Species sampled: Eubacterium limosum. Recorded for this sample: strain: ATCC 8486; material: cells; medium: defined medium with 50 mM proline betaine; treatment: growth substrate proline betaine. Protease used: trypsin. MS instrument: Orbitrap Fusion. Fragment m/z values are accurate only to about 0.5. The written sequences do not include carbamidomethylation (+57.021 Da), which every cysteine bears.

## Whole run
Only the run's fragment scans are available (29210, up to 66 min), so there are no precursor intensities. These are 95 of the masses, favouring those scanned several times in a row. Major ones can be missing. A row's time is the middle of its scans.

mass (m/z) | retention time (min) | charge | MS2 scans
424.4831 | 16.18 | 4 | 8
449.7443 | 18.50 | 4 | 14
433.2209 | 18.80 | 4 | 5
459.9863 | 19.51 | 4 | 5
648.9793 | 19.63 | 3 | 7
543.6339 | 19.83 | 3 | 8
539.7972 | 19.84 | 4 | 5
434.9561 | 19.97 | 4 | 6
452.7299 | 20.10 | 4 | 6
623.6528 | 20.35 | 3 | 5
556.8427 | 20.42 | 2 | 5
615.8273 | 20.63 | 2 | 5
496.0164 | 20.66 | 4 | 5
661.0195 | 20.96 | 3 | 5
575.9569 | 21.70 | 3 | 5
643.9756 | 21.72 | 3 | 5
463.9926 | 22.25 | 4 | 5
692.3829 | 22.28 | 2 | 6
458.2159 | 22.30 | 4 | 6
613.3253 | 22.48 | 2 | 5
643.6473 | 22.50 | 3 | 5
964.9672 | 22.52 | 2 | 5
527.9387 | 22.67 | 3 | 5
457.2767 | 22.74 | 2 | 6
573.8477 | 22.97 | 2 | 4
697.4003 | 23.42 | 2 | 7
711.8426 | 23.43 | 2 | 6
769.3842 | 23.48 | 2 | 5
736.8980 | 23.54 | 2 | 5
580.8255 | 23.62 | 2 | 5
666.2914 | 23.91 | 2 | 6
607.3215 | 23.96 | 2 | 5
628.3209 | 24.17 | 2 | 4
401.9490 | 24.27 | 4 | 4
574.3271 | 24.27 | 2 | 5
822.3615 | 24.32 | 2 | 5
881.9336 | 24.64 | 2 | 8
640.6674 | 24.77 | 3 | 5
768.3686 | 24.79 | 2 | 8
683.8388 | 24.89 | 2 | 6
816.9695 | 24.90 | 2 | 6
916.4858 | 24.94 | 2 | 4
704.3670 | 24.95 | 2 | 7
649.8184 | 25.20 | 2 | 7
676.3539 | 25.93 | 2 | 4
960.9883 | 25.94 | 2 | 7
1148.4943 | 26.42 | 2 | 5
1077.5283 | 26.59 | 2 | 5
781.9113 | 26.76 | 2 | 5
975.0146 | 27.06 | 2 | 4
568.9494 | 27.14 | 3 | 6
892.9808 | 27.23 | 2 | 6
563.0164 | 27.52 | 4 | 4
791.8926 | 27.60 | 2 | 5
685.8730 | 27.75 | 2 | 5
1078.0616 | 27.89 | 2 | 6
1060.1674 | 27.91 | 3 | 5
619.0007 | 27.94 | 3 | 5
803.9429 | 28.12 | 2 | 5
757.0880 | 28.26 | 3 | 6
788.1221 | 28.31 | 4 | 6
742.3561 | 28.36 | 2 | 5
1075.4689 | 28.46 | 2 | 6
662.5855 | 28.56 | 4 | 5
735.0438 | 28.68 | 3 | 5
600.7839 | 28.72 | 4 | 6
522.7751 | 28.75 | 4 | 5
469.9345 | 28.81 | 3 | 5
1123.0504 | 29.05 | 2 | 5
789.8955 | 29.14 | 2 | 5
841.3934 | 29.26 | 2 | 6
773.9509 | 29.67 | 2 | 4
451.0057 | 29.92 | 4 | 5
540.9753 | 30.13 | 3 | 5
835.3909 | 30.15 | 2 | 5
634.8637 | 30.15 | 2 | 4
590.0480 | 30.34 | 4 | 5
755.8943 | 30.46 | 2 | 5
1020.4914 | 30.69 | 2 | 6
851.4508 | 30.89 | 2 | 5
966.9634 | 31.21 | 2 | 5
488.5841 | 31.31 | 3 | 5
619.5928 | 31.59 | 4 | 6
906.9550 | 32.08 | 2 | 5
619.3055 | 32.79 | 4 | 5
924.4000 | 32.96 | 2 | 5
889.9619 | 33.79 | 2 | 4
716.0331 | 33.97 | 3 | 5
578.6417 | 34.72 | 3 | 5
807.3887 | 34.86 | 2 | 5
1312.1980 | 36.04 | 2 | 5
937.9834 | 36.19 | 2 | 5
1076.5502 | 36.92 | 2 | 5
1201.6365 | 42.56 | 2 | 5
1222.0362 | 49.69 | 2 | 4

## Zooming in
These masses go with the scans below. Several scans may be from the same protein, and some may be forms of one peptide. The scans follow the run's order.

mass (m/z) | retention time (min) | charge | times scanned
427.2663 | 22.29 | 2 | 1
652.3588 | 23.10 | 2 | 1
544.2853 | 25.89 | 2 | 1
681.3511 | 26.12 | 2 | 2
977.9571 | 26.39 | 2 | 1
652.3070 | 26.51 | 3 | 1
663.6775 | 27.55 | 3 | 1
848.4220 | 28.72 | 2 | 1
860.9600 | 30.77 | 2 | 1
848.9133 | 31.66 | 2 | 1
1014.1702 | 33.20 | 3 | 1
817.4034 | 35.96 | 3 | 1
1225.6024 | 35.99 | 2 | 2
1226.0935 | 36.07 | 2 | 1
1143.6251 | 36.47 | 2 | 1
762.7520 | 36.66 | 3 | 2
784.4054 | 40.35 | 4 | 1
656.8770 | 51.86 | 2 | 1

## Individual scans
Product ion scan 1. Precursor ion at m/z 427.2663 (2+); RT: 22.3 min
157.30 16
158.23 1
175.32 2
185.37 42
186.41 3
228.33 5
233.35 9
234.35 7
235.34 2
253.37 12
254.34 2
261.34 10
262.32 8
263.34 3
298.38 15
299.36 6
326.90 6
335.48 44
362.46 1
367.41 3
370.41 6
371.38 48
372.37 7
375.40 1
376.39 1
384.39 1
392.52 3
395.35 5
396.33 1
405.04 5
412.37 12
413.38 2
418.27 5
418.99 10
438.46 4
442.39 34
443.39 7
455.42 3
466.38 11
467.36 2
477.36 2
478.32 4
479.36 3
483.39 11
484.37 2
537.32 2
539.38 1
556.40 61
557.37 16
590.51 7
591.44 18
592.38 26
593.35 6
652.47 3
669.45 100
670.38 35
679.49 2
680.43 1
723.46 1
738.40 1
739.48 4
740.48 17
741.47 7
Peak labels:
y1 175.32
y3 371.38
y4 442.39
y5 556.40
y6 669.45
y6 2+ 335.48
y7 740.48
b2 185.37
b3 298.38
b4 412.37
b5 483.39
b7 679.49
y6-NH3 652.47
b4-NH3 395.35
b5-NH3 466.38
a5 455.42
a2 or y1-H2O 157.30
y3 isotope 372.37
b4-NH3 isotope 396.33
b4 isotope 413.38
y4 isotope 443.39
b5-NH3 isotope 467.36
b5 isotope 484.37
y5 isotope 557.37
y6 isotope 670.38
y7 isotope 741.47
Proposed peptide: IALNAPVR
Est. probability: 99%

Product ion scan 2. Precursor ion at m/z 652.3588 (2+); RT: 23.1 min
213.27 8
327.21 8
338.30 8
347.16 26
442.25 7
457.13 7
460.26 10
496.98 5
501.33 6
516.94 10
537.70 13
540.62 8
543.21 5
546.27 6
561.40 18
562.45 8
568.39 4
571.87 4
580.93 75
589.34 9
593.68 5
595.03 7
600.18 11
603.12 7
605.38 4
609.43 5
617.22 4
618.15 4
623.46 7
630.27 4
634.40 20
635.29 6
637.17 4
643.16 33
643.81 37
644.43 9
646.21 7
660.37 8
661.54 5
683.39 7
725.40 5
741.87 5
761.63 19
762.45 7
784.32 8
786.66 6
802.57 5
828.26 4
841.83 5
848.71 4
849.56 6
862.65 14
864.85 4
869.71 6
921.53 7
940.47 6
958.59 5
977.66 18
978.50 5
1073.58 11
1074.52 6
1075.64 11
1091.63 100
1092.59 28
Peak labels:
y3 347.16
y4 460.26
y5 561.40
y6 660.37
y7 761.63
y8 862.65
y9 977.66
y10 1091.63
b2 213.27
b3 327.21
b6 644.43
y10-H2O 1073.58
b7-H2O 725.40
b9-NH3 940.47
parent-H2O 2+ 643.81
y5 isotope 562.45
y7 isotope 762.45
y9 isotope 978.50
y10 isotope 1092.59
Proposed peptide: VINDTTVTIAEK
Est. probability: 99%

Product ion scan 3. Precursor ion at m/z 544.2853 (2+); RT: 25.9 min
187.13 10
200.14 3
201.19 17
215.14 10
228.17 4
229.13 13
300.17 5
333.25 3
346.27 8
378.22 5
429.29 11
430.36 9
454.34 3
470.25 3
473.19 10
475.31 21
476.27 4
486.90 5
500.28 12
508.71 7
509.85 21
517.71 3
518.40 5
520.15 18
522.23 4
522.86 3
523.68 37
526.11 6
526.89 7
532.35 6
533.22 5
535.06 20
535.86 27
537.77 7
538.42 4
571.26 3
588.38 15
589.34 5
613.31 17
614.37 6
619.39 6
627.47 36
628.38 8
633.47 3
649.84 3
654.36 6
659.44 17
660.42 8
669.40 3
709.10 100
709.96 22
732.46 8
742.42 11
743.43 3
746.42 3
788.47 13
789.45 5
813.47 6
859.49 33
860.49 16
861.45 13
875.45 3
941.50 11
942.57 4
Peak labels:
y3 346.27
y4 475.31
y5 588.38
y6 659.44
y7 788.47
y8 859.49
y9 2+ 486.90
b2 229.13
b3 300.17
b4 429.29
b5 500.28
b6 613.31
b7 742.42
b8 813.47
b9 941.50
y5-NH3 571.26
a2 201.19
y4 isotope 476.27
y5 isotope 589.34
b6 isotope 614.37
y6 isotope 660.42
b7 isotope 743.43
y7 isotope 789.45
y8 isotope 860.49
b9 isotope 942.57
Proposed peptide: DIAEALEAQK
Est. probability: 99%

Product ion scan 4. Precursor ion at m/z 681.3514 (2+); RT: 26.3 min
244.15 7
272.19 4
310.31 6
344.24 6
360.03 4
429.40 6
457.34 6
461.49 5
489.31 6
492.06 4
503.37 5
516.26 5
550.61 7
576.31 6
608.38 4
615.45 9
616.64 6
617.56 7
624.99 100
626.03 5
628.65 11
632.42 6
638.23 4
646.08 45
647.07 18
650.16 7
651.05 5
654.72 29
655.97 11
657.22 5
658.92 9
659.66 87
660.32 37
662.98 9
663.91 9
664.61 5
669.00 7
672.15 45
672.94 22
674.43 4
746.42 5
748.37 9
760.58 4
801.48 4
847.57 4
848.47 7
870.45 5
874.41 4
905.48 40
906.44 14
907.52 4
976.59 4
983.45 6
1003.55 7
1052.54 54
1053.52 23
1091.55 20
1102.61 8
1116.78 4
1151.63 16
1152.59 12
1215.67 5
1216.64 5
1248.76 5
Peak labels:
y4 503.37
y5 632.42
y7 848.47
y8 905.48
y9 1052.54
y10 1151.63
y10 2+ 576.31
y11 1248.76
y11 2+ 624.99
b3 310.31
b4 457.34
b11 1215.67
y5-NH3 615.45
a4 429.40
parent-H2O 2+ 672.15
y8 isotope 906.44
y9 isotope 1053.52
y10 isotope 1152.59
b11 isotope 1216.64
Proposed peptide: IPVFGSEEEQVK
Est. probability: 99%

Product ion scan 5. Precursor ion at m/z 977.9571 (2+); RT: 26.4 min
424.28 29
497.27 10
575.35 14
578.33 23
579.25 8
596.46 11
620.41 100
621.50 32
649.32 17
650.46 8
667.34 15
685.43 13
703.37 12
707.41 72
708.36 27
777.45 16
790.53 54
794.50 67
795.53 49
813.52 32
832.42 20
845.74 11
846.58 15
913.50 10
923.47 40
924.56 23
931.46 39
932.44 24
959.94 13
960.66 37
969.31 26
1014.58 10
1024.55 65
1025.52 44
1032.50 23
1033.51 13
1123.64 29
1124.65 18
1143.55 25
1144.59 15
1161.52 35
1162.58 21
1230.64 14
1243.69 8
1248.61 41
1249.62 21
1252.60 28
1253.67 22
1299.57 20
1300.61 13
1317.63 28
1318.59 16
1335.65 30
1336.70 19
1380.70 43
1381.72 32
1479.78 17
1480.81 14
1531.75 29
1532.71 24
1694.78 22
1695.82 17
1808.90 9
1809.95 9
Peak labels:
y3 424.28
y5 620.41
y6 707.41
y7 794.50
y8 923.47
y9 1024.55
y10 1123.64
y11 1252.60
y12 1380.70
y13 1479.78
b6 575.35
b7 703.37
b8 832.42
b9 931.46
b10 1032.50
b11 1161.52
b12 1248.61
b13 1335.65
b15 1531.75
b16 1694.78
b17 1808.90
y7-NH3 777.45
b7-H2O 685.43
b9-H2O 913.50
b10-H2O 1014.58
b11-H2O 1143.55
b12-H2O 1230.64
b13-H2O 1317.63
parent-H2O 2+ 969.31
y5 isotope 621.50
y6 isotope 708.36
y8 isotope 924.56
b9 isotope 932.44
y9 isotope 1025.52
b10 isotope 1033.51
y10 isotope 1124.65
b11-H2O isotope 1144.59
b11 isotope 1162.58
b12 isotope 1249.62
y11 isotope 1253.67
b13 isotope 1336.70
y12 isotope 1381.72
y13 isotope 1480.81
b15 isotope 1532.71
b16 isotope 1695.82
b17 isotope 1809.95
Proposed peptide: ASDMAVQEVTESSPVYNK
Est. probability: 99%

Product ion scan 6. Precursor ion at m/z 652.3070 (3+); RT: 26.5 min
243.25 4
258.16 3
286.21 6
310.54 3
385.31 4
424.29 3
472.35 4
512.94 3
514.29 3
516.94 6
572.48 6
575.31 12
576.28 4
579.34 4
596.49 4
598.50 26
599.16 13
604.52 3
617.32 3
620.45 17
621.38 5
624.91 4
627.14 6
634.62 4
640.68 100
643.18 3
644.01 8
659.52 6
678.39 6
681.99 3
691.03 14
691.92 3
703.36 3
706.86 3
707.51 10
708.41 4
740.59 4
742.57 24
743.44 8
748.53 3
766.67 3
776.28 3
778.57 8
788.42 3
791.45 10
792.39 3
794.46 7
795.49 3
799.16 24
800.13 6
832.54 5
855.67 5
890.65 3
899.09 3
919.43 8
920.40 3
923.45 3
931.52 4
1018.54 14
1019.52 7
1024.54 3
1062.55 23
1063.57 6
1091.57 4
Same neutral mass as scan 5, at another charge and at about the same time. Recurring here: scan 5's b7, b9, y3, y5, y6, y7, y8 and y9.
Peak labels:
y3 424.29
y5 620.45
y6 707.51
y7 794.46
y8 923.45
y9 1024.54
y9 2+ 512.94
y12 2+ 691.03
y13 2+ 740.59
y16 2+ 899.09
b6 575.31
b7 703.36
b9 931.52
y2-H2O 243.25
b6 isotope 576.28
y5 isotope 621.38
y6 isotope 708.41
y7 isotope 795.49
Proposed peptide: ASDMAVQEVTESSPVYNK
Est. probability: 99%

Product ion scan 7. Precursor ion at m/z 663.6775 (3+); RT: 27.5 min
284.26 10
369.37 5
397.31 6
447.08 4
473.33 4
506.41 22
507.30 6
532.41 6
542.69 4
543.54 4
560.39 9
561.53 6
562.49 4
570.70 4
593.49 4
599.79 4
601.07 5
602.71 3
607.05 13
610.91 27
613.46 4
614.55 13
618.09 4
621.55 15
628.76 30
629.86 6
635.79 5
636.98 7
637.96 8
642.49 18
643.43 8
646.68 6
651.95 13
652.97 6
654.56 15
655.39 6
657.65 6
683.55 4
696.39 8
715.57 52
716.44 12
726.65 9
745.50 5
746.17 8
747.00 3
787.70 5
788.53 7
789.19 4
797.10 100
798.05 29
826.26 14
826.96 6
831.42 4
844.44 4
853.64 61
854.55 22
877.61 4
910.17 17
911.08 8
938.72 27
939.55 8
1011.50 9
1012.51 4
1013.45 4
Peak labels:
y5 613.46
y9 1011.50
y9 2+ 506.41
y11 2+ 614.55
y13 2+ 715.57
y14 2+ 797.10
y15 2+ 853.64
y16 2+ 910.17
y16 3+ 607.05
y17 2+ 938.72
b3 284.26
b4 397.31
b5 560.39
y9 isotope 1012.51
Proposed peptide: IGILYTTSEPN[+0.9840]SVSHLEK
Est. probability: 90%

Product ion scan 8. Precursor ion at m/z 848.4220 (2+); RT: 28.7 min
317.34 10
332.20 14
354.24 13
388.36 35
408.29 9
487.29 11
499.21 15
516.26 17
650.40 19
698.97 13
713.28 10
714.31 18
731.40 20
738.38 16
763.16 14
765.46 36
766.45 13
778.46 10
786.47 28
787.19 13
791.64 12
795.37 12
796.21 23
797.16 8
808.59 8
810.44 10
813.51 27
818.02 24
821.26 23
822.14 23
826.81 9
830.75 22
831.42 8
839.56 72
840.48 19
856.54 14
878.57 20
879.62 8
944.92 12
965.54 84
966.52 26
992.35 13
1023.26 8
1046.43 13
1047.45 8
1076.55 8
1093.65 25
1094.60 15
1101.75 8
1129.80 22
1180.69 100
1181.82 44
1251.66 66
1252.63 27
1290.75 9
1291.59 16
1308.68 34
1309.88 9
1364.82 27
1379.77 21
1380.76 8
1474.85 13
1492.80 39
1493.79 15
Peak labels:
y3 317.34
y4 388.36
y5 487.29
y6 650.40
y7 765.46
y8 878.57
y9 965.54
y10 1093.65
y11 1180.69
y12 1251.66
y13 1364.82
y14 2+ 763.16
y15 2+ 791.64
b3 332.20
b5 516.26
b7 731.40
b10 1046.43
b12 1308.68
b13 1379.77
b14 1492.80
y10-NH3 1076.55
b5-NH3 499.21
b7-H2O 713.28
b7-NH3 714.31
b12-NH3 1291.59
b14-H2O 1474.85
parent-H2O 2+ 839.56
y7 isotope 766.45
y8 isotope 879.62
y9 isotope 966.52
b10 isotope 1047.45
y10 isotope 1094.60
y11 isotope 1181.82
y12 isotope 1252.63
b13 isotope 1380.76
b14 isotope 1493.79
Proposed peptide: NGCLASQSIDYVALGK
Est. probability: 99%

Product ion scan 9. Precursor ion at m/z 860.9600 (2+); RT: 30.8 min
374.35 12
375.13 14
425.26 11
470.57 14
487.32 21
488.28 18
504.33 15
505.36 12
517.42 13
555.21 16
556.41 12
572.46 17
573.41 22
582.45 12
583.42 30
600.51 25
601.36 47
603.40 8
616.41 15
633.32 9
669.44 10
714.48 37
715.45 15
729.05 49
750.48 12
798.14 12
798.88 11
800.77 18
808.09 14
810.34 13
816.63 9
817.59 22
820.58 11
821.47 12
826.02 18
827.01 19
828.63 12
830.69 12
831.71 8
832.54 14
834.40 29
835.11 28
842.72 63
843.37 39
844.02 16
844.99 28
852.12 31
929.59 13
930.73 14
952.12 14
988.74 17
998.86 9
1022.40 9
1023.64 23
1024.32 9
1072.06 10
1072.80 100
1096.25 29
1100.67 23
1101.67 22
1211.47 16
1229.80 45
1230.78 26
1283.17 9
Peak labels:
y5 517.42
y6 616.41
y8 816.63
y9 929.59
y11 1100.67
y12 1229.80
y15 2+ 729.05
b4-H2O 375.13
b6-H2O 603.40
parent-H2O 2+ 852.12
y12 isotope 1230.78
Proposed peptide: TYAGVEGNLTVVVEAAK
Est. probability: 99%

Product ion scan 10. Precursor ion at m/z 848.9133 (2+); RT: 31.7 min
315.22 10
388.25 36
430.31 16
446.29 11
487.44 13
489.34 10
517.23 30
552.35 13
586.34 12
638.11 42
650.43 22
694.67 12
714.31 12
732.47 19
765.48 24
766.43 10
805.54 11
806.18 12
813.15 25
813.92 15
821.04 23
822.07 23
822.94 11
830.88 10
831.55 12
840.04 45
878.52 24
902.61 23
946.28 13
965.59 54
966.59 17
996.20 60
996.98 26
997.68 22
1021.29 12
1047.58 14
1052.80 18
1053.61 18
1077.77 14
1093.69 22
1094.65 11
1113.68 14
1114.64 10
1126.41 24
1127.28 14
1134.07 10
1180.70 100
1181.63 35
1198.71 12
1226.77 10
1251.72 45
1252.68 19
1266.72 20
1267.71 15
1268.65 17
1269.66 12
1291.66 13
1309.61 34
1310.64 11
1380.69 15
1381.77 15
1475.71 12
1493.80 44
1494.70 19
Against scan 8, this peptide measures about 0.98 Da heavier. Recurring here: that scan's y5, y6, y7, y8, y9, y10, y11 and y12.
Peak labels:
y4 388.25
y5 487.44
y6 650.43
y7 765.48
y8 878.52
y9 965.59
y10 1093.69
y11 1180.70
y12 1251.72
b4 446.29
b5 517.23
b7 732.47
b10 1047.58
b12 1309.61
b13 1380.69
b14 1493.80
b3-H2O 315.22
b6-H2O 586.34
b7-H2O 714.31
b12-H2O 1291.66
b14-H2O 1475.71
a5 489.34
parent-H2O 2+ 840.04
y7 isotope 766.43
y9 isotope 966.59
y10 isotope 1094.65
y11 isotope 1181.63
y12 isotope 1252.68
b12 isotope 1310.64
b13 isotope 1381.77
b14 isotope 1494.70
Proposed peptide: N[+0.9840]GCLASQSIDYVALGK
Est. probability: 98%

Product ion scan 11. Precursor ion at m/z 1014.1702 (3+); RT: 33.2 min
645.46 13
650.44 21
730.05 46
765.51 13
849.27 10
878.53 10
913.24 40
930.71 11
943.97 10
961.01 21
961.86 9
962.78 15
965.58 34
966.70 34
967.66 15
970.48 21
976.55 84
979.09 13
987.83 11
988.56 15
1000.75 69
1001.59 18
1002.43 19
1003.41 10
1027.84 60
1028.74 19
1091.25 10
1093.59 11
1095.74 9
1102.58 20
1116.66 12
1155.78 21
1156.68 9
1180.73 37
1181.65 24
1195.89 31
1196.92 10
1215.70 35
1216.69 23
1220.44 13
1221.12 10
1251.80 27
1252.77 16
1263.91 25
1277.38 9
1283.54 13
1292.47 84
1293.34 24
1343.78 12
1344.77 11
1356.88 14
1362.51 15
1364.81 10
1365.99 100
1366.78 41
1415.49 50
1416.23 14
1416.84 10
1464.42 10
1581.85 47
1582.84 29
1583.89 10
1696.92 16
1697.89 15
Peak labels:
y6 650.44
y7 765.51
y8 878.53
y9 965.58
y10 1093.59
y11 1180.73
y12 1251.80
y13 1364.81
y15 1581.85
y16 1696.92
y16 2+ 849.27
y17 2+ 913.24
y18 2+ 962.78
y20 2+ 1091.25
y21 2+ 1155.78
y22 2+ 1220.44
y23 2+ 1263.91
y24 2+ 1292.47
y25 2+ 1365.99
y26 2+ 1415.49
y26 3+ 943.97
y27 3+ 976.55
b9 988.56
b10 1116.66
b11 1215.70
b12 1343.78
b13 2+ 730.05
b17 2+ 930.71
b22 2+ 1195.89
b23 2+ 1277.38
b25 2+ 1362.51
y25-H2O 2+ 1356.88
b9-H2O or y27-H2O 3+ 970.48
y11 isotope 1181.65
b11 isotope 1216.69
y12 isotope 1252.77
b12 isotope 1344.77
y15 isotope 1582.84
y16 isotope 1697.89
Proposed peptide: IPVFGSEEEQVKN[+0.9840]GCLASQSIDYVALGK selected as M+1
Est. probability: 90%

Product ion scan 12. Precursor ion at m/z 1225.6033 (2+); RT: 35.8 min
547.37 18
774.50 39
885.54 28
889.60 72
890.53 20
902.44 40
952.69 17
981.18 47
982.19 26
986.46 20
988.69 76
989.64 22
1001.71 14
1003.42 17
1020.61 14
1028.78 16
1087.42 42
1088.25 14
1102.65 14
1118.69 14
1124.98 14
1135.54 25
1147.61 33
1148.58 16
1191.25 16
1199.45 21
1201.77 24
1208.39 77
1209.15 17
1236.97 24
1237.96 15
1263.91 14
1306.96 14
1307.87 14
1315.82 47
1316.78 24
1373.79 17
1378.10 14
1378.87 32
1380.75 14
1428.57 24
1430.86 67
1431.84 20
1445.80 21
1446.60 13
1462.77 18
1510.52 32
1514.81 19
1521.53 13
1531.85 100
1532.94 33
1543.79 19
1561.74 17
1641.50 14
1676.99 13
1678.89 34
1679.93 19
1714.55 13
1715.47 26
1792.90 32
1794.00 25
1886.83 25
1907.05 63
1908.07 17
Peak labels:
y5 547.37
y7 774.50
y8 889.60
y9 988.69
y11 1201.77
y12 1315.82
y13 1430.86
y14 1531.85
y15 1678.89
y16 1792.90
y17 1907.05
y20 2+ 1147.61
b9 1020.61
b10 1135.54
b13 1462.77
b14 1561.74
y14-NH3 1514.81
y18-H2O 2+ 1001.71
b8-NH3 902.44
b9-NH3 1003.42
b14-H2O 1543.79
b17-NH3 1886.83
y8 isotope 890.53
y9 isotope 989.64
y12 isotope 1316.78
y13 isotope 1431.84
y14 isotope 1532.94
y15 isotope 1679.93
y16 isotope 1794.00
y17 isotope 1908.07
Proposed peptide: GVNCINNFTDNNVVDNLSTVLK
Est. probability: 99%

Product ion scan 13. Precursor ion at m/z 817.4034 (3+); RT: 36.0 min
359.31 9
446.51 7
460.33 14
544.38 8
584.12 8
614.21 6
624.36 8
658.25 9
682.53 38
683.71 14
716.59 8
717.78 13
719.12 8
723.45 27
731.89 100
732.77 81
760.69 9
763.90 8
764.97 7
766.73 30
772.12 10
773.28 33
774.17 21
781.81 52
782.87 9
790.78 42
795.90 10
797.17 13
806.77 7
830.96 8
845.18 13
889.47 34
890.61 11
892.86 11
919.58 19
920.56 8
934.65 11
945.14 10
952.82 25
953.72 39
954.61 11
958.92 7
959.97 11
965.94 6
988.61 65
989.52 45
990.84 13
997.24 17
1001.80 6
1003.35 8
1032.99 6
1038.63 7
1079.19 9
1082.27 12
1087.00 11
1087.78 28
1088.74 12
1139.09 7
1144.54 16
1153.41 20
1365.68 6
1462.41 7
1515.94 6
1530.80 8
Peak labels:
y3 359.31
y4 460.33
y8 889.47
y9 988.61
y10 1087.78
y14 2+ 766.73
y17 2+ 953.72
b5 544.38
b6 658.25
b8 919.58
b12 2+ 682.53
b13 2+ 731.89
b14 2+ 781.81
b17 2+ 952.82
y17-H2O 2+ 945.14
b20-H2O 2+ 1087.00
y8 isotope 890.61
b8 isotope 920.56
y9 isotope 989.52
y10 isotope 1088.74
Proposed peptide: GVNCINNFTDNNVVDNLSTVLK
Est. probability: 90%

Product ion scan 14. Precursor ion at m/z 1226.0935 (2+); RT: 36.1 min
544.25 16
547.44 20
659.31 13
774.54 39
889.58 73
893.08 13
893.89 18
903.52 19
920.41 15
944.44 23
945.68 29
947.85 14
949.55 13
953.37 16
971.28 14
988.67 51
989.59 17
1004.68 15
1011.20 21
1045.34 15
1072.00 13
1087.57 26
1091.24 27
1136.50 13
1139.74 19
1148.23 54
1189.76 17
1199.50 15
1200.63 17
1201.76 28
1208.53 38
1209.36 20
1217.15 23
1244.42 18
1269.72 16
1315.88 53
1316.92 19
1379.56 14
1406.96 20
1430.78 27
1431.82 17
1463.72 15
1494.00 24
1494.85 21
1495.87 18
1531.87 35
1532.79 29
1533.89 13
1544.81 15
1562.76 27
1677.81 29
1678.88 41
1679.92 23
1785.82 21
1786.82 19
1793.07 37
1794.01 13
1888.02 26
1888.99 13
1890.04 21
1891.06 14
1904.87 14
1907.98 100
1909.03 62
Relative to scan 12, the neutral mass is about 0.98 Da heavier. Recurring here: that scan's y8, y9, y11, y12, y13, y14, y15 and y16.
Peak labels:
y5 547.44
y7 774.54
y8 889.58
y9 988.67
y10 1087.57
y11 1201.76
y12 1315.88
y13 1430.78
y14 1531.87
y15 1678.88
y16 1793.07
y17 1907.98
y18 2+ 1011.20
y19 2+ 1091.24
y20 2+ 1148.23
b5 544.25
b6 659.31
b8 920.41
b10 1136.50
b13 1463.72
b14 1562.76
b15 1677.81
b17 1904.87
y17-H2O 1890.04
y17-H2O 2+ 945.68
b8-NH3 903.52
b14-H2O 1544.81
parent-H2O 2+ 1217.15
y9 isotope 989.59
y12 isotope 1316.92
y13 isotope 1431.82
y14 isotope 1532.79
y15 isotope 1679.92
y16 isotope 1794.01
y17-H2O isotope 1891.06
y17 isotope 1909.03
Proposed peptide: GVNCIN[+0.9840]NFTDNNVVDNLSTVLK
Est. probability: 65%
Next best: GVNCINN[+0.9840]FTDNNVVDNLSTVLK, 30%
These differ only in where the modification sits.

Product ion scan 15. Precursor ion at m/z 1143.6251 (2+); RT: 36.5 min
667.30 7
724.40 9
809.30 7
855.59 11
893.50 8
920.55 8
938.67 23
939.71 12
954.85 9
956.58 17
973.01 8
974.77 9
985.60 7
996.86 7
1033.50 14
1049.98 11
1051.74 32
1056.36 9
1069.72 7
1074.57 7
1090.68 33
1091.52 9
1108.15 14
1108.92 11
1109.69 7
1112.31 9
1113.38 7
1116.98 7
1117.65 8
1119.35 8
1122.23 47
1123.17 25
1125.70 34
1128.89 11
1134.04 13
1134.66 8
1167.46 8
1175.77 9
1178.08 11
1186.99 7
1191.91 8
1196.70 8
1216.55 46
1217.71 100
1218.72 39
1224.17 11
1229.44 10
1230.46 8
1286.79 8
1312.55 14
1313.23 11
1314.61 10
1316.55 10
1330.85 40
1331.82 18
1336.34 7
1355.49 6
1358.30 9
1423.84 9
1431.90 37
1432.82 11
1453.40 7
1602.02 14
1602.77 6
Peak labels:
y12 1217.71
y13 1330.85
y14 1431.90
y16 1602.02
b8 855.59
b9 956.58
b10 1069.72
b7-H2O 724.40
b9-H2O 938.67
b10-H2O 1051.74
parent-H2O 2+ 1134.66
b9-H2O isotope 939.71
y12 isotope 1218.72
y13 isotope 1331.82
y14 isotope 1432.82
Proposed peptide: EVLETLGLTLPQDLSTATAVSK
Est. probability: 60%

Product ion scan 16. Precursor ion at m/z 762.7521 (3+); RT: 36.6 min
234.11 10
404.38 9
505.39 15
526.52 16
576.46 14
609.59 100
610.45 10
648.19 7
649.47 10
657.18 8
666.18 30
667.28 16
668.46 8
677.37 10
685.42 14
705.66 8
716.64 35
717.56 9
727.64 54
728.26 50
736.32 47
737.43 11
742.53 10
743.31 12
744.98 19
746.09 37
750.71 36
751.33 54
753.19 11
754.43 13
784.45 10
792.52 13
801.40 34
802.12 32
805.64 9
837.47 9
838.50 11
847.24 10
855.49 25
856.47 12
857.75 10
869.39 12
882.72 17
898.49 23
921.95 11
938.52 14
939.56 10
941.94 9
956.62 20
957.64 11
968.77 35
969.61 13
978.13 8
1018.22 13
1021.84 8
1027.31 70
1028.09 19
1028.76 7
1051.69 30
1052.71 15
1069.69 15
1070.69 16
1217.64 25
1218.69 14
Peak labels:
y2 234.11
y4 404.38
y5 505.39
y6 576.46
y7 677.37
y12 1217.64
y12 2+ 609.59
y13 2+ 666.18
y14 2+ 716.64
y16 2+ 801.40
b6 685.42
b7 742.53
b8 855.49
b9 956.62
b10 1069.69
b12 2+ 648.19
b13 2+ 705.66
b15 2+ 805.64
b18 2+ 941.94
b20 2+ 1027.31
b8-H2O 837.47
b9-H2O 938.52
b10-H2O 1051.69
b14-H2O 2+ 753.19
b17-H2O 2+ 882.72
b19-H2O 2+ 968.77
b20-H2O 2+ 1018.22
b8 isotope 856.47
b9-H2O isotope 939.56
b9 isotope 957.64
b10-H2O isotope 1052.71
y12 isotope 1218.69
Proposed peptide: EVLETLGLTLPQDLSTATAVSK
Est. probability: 99%

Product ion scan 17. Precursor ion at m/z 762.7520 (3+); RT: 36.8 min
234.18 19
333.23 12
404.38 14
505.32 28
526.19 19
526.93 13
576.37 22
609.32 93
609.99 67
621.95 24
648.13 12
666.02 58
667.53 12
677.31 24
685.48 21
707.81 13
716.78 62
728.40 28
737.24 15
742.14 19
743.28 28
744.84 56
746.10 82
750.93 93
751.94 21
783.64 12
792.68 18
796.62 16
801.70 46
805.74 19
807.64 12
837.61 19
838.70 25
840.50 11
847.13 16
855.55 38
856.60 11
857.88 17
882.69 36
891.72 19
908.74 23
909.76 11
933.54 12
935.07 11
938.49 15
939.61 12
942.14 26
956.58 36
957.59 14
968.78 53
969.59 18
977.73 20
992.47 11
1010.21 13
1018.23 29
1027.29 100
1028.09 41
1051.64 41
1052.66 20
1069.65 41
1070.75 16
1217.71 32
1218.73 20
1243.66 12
Same precursor as scan 16 and at about the same time. The peaks in common include scan 16's y5, y6, y7, y12, y12 2+, y13 2+, y14 2+ and y16 2+.
Peak labels:
y2 234.18
y3 333.23
y4 404.38
y5 505.32
y6 576.37
y7 677.31
y10 992.47
y12 1217.71
y12 2+ 609.32
y13 2+ 666.02
y14 2+ 716.78
y16 2+ 801.70
y17 2+ 857.88
y18 2+ 908.74
b6 685.48
b8 855.55
b9 956.58
b10 1069.65
b12 2+ 648.13
b15 2+ 805.74
b17 2+ 891.72
b18 2+ 942.14
b19 2+ 977.73
b20 2+ 1027.29
b9-H2O 938.49
b10-H2O 1051.64
b15-H2O 2+ 796.62
b16-H2O 2+ 847.13
b17-H2O 2+ 882.69
b19-H2O 2+ 968.78
b20-H2O 2+ 1018.23
b8 isotope 856.60
b9 isotope 957.59
b10-H2O isotope 1052.66
y12 isotope 1218.73
Proposed peptide: EVLETLGLTLPQDLSTATAVSK
Est. probability: 99%

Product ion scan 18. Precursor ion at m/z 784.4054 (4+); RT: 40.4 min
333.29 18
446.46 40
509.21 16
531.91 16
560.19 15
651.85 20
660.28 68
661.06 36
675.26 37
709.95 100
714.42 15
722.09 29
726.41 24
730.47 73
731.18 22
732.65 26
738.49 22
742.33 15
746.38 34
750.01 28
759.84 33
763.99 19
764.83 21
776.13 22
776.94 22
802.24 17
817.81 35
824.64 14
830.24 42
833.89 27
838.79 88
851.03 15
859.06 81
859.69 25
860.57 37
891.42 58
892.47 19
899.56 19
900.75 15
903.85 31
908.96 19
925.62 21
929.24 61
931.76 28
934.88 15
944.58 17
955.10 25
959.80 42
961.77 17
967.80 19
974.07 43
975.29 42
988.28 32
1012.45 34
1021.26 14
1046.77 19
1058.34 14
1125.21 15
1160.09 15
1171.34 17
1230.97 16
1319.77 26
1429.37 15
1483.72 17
Peak labels:
y3 333.29
y4 446.46
y6 675.26
y7 746.38
y8 817.81
y10 959.80
y15 2+ 730.47
y18 2+ 859.06
y19 2+ 908.96
y22 2+ 1058.34
b8 891.42
b12 1319.77
b16 2+ 838.79
b25 2+ 1230.97
y19-H2O 2+ 899.56
b7-H2O 726.41
b8 isotope 892.47
Proposed peptide: QIAPNYGFEVEAVGVTNASEVAAAAQTLVSK
Est. probability: 90%

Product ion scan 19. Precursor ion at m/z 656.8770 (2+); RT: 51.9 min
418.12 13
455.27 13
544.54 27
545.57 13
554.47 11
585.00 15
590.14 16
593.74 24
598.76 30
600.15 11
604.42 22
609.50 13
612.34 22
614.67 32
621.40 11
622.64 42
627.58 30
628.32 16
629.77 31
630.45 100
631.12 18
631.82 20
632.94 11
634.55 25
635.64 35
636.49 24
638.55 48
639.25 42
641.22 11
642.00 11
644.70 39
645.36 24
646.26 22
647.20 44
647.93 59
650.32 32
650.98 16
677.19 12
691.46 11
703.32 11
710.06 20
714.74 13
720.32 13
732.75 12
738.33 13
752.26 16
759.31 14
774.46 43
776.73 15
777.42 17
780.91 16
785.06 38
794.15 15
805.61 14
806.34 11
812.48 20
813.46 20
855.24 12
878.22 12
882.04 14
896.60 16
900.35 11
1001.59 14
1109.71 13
Peak labels:
y6 644.70
y7 759.31
y9 1001.59
b5 554.47
b8 896.60
b10 1109.71
parent-H2O 2+ 647.93
Proposed peptide: VVLLEDVQNVGK
Est. probability: 90%

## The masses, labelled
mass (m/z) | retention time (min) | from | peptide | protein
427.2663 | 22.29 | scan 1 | IALNAPVR | rplI
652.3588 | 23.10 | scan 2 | VINDTTVTIAEK | rplI
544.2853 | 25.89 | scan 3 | DIAEALEAQK | rplI
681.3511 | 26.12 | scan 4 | IPVFGSEEEQVK | ABC transporter substrate-binding protein (A0ABT5URK3)
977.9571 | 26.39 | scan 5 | ASDMAVQEVTESSPVYNK | ABC transporter substrate-binding protein (A0ABT5URK3)
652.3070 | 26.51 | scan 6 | ASDMAVQEVTESSPVYNK | ABC transporter substrate-binding protein (A0ABT5URK3)
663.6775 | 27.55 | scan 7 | IGILYTTSEPN[+0.9840]SVSHLEK | ABC transporter substrate-binding protein (A0ABT5URK3)
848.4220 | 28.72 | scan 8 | NGCLASQSIDYVALGK | ABC transporter substrate-binding protein (A0ABT5URK3)
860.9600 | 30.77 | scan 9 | TYAGVEGNLTVVVEAAK | rplI
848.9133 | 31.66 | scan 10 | N[+0.9840]GCLASQSIDYVALGK | ABC transporter substrate-binding protein (A0ABT5URK3)
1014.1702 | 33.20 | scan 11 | IPVFGSEEEQVKN[+0.9840]GCLASQSIDYVALGK selected as M+1 | ABC transporter substrate-binding protein (A0ABT5URK3)
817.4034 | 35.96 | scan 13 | GVNCINNFTDNNVVDNLSTVLK | ABC transporter substrate-binding protein (A0ABT5URK3)
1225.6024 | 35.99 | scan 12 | GVNCINNFTDNNVVDNLSTVLK | ABC transporter substrate-binding protein (A0ABT5URK3)
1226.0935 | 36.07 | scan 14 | GVNCIN[+0.9840]NFTDNNVVDNLSTVLK (site uncertain) | ABC transporter substrate-binding protein (A0ABT5URK3)
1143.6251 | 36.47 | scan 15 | EVLETLGLTLPQDLSTATAVSK (uncertain) | ABC transporter substrate-binding protein (A0ABT5URK3), if the peptide is right
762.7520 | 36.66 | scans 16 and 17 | EVLETLGLTLPQDLSTATAVSK | ABC transporter substrate-binding protein (A0ABT5URK3)
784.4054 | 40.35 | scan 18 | QIAPNYGFEVEAVGVTNASEVAAAAQTLVSK | ABC transporter substrate-binding protein (A0ABT5URK3)
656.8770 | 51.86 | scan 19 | VVLLEDVQNVGK | rplI

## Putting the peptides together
- Scans 1, 2, 3, 9 and 19: 5 peptides of Large ribosomal subunit protein bL9 (rplI, A0AAC9QS73). These scans cover residues 3-14, 71-82, 97-106, 115-122 and 133-149 of its 149 residues.
- Scans 4, 5, 6, 7, 8, 10, 11, 12, 13, 14, 16, 17 and 18: 8 peptides of ABC transporter substrate-binding protein (PTZ04_09450, A0ABT5URK3). These scans cover residues 174-191, 194-246, 253-280 and 296-335 of its 335 residues. Scan 15 may belong here too.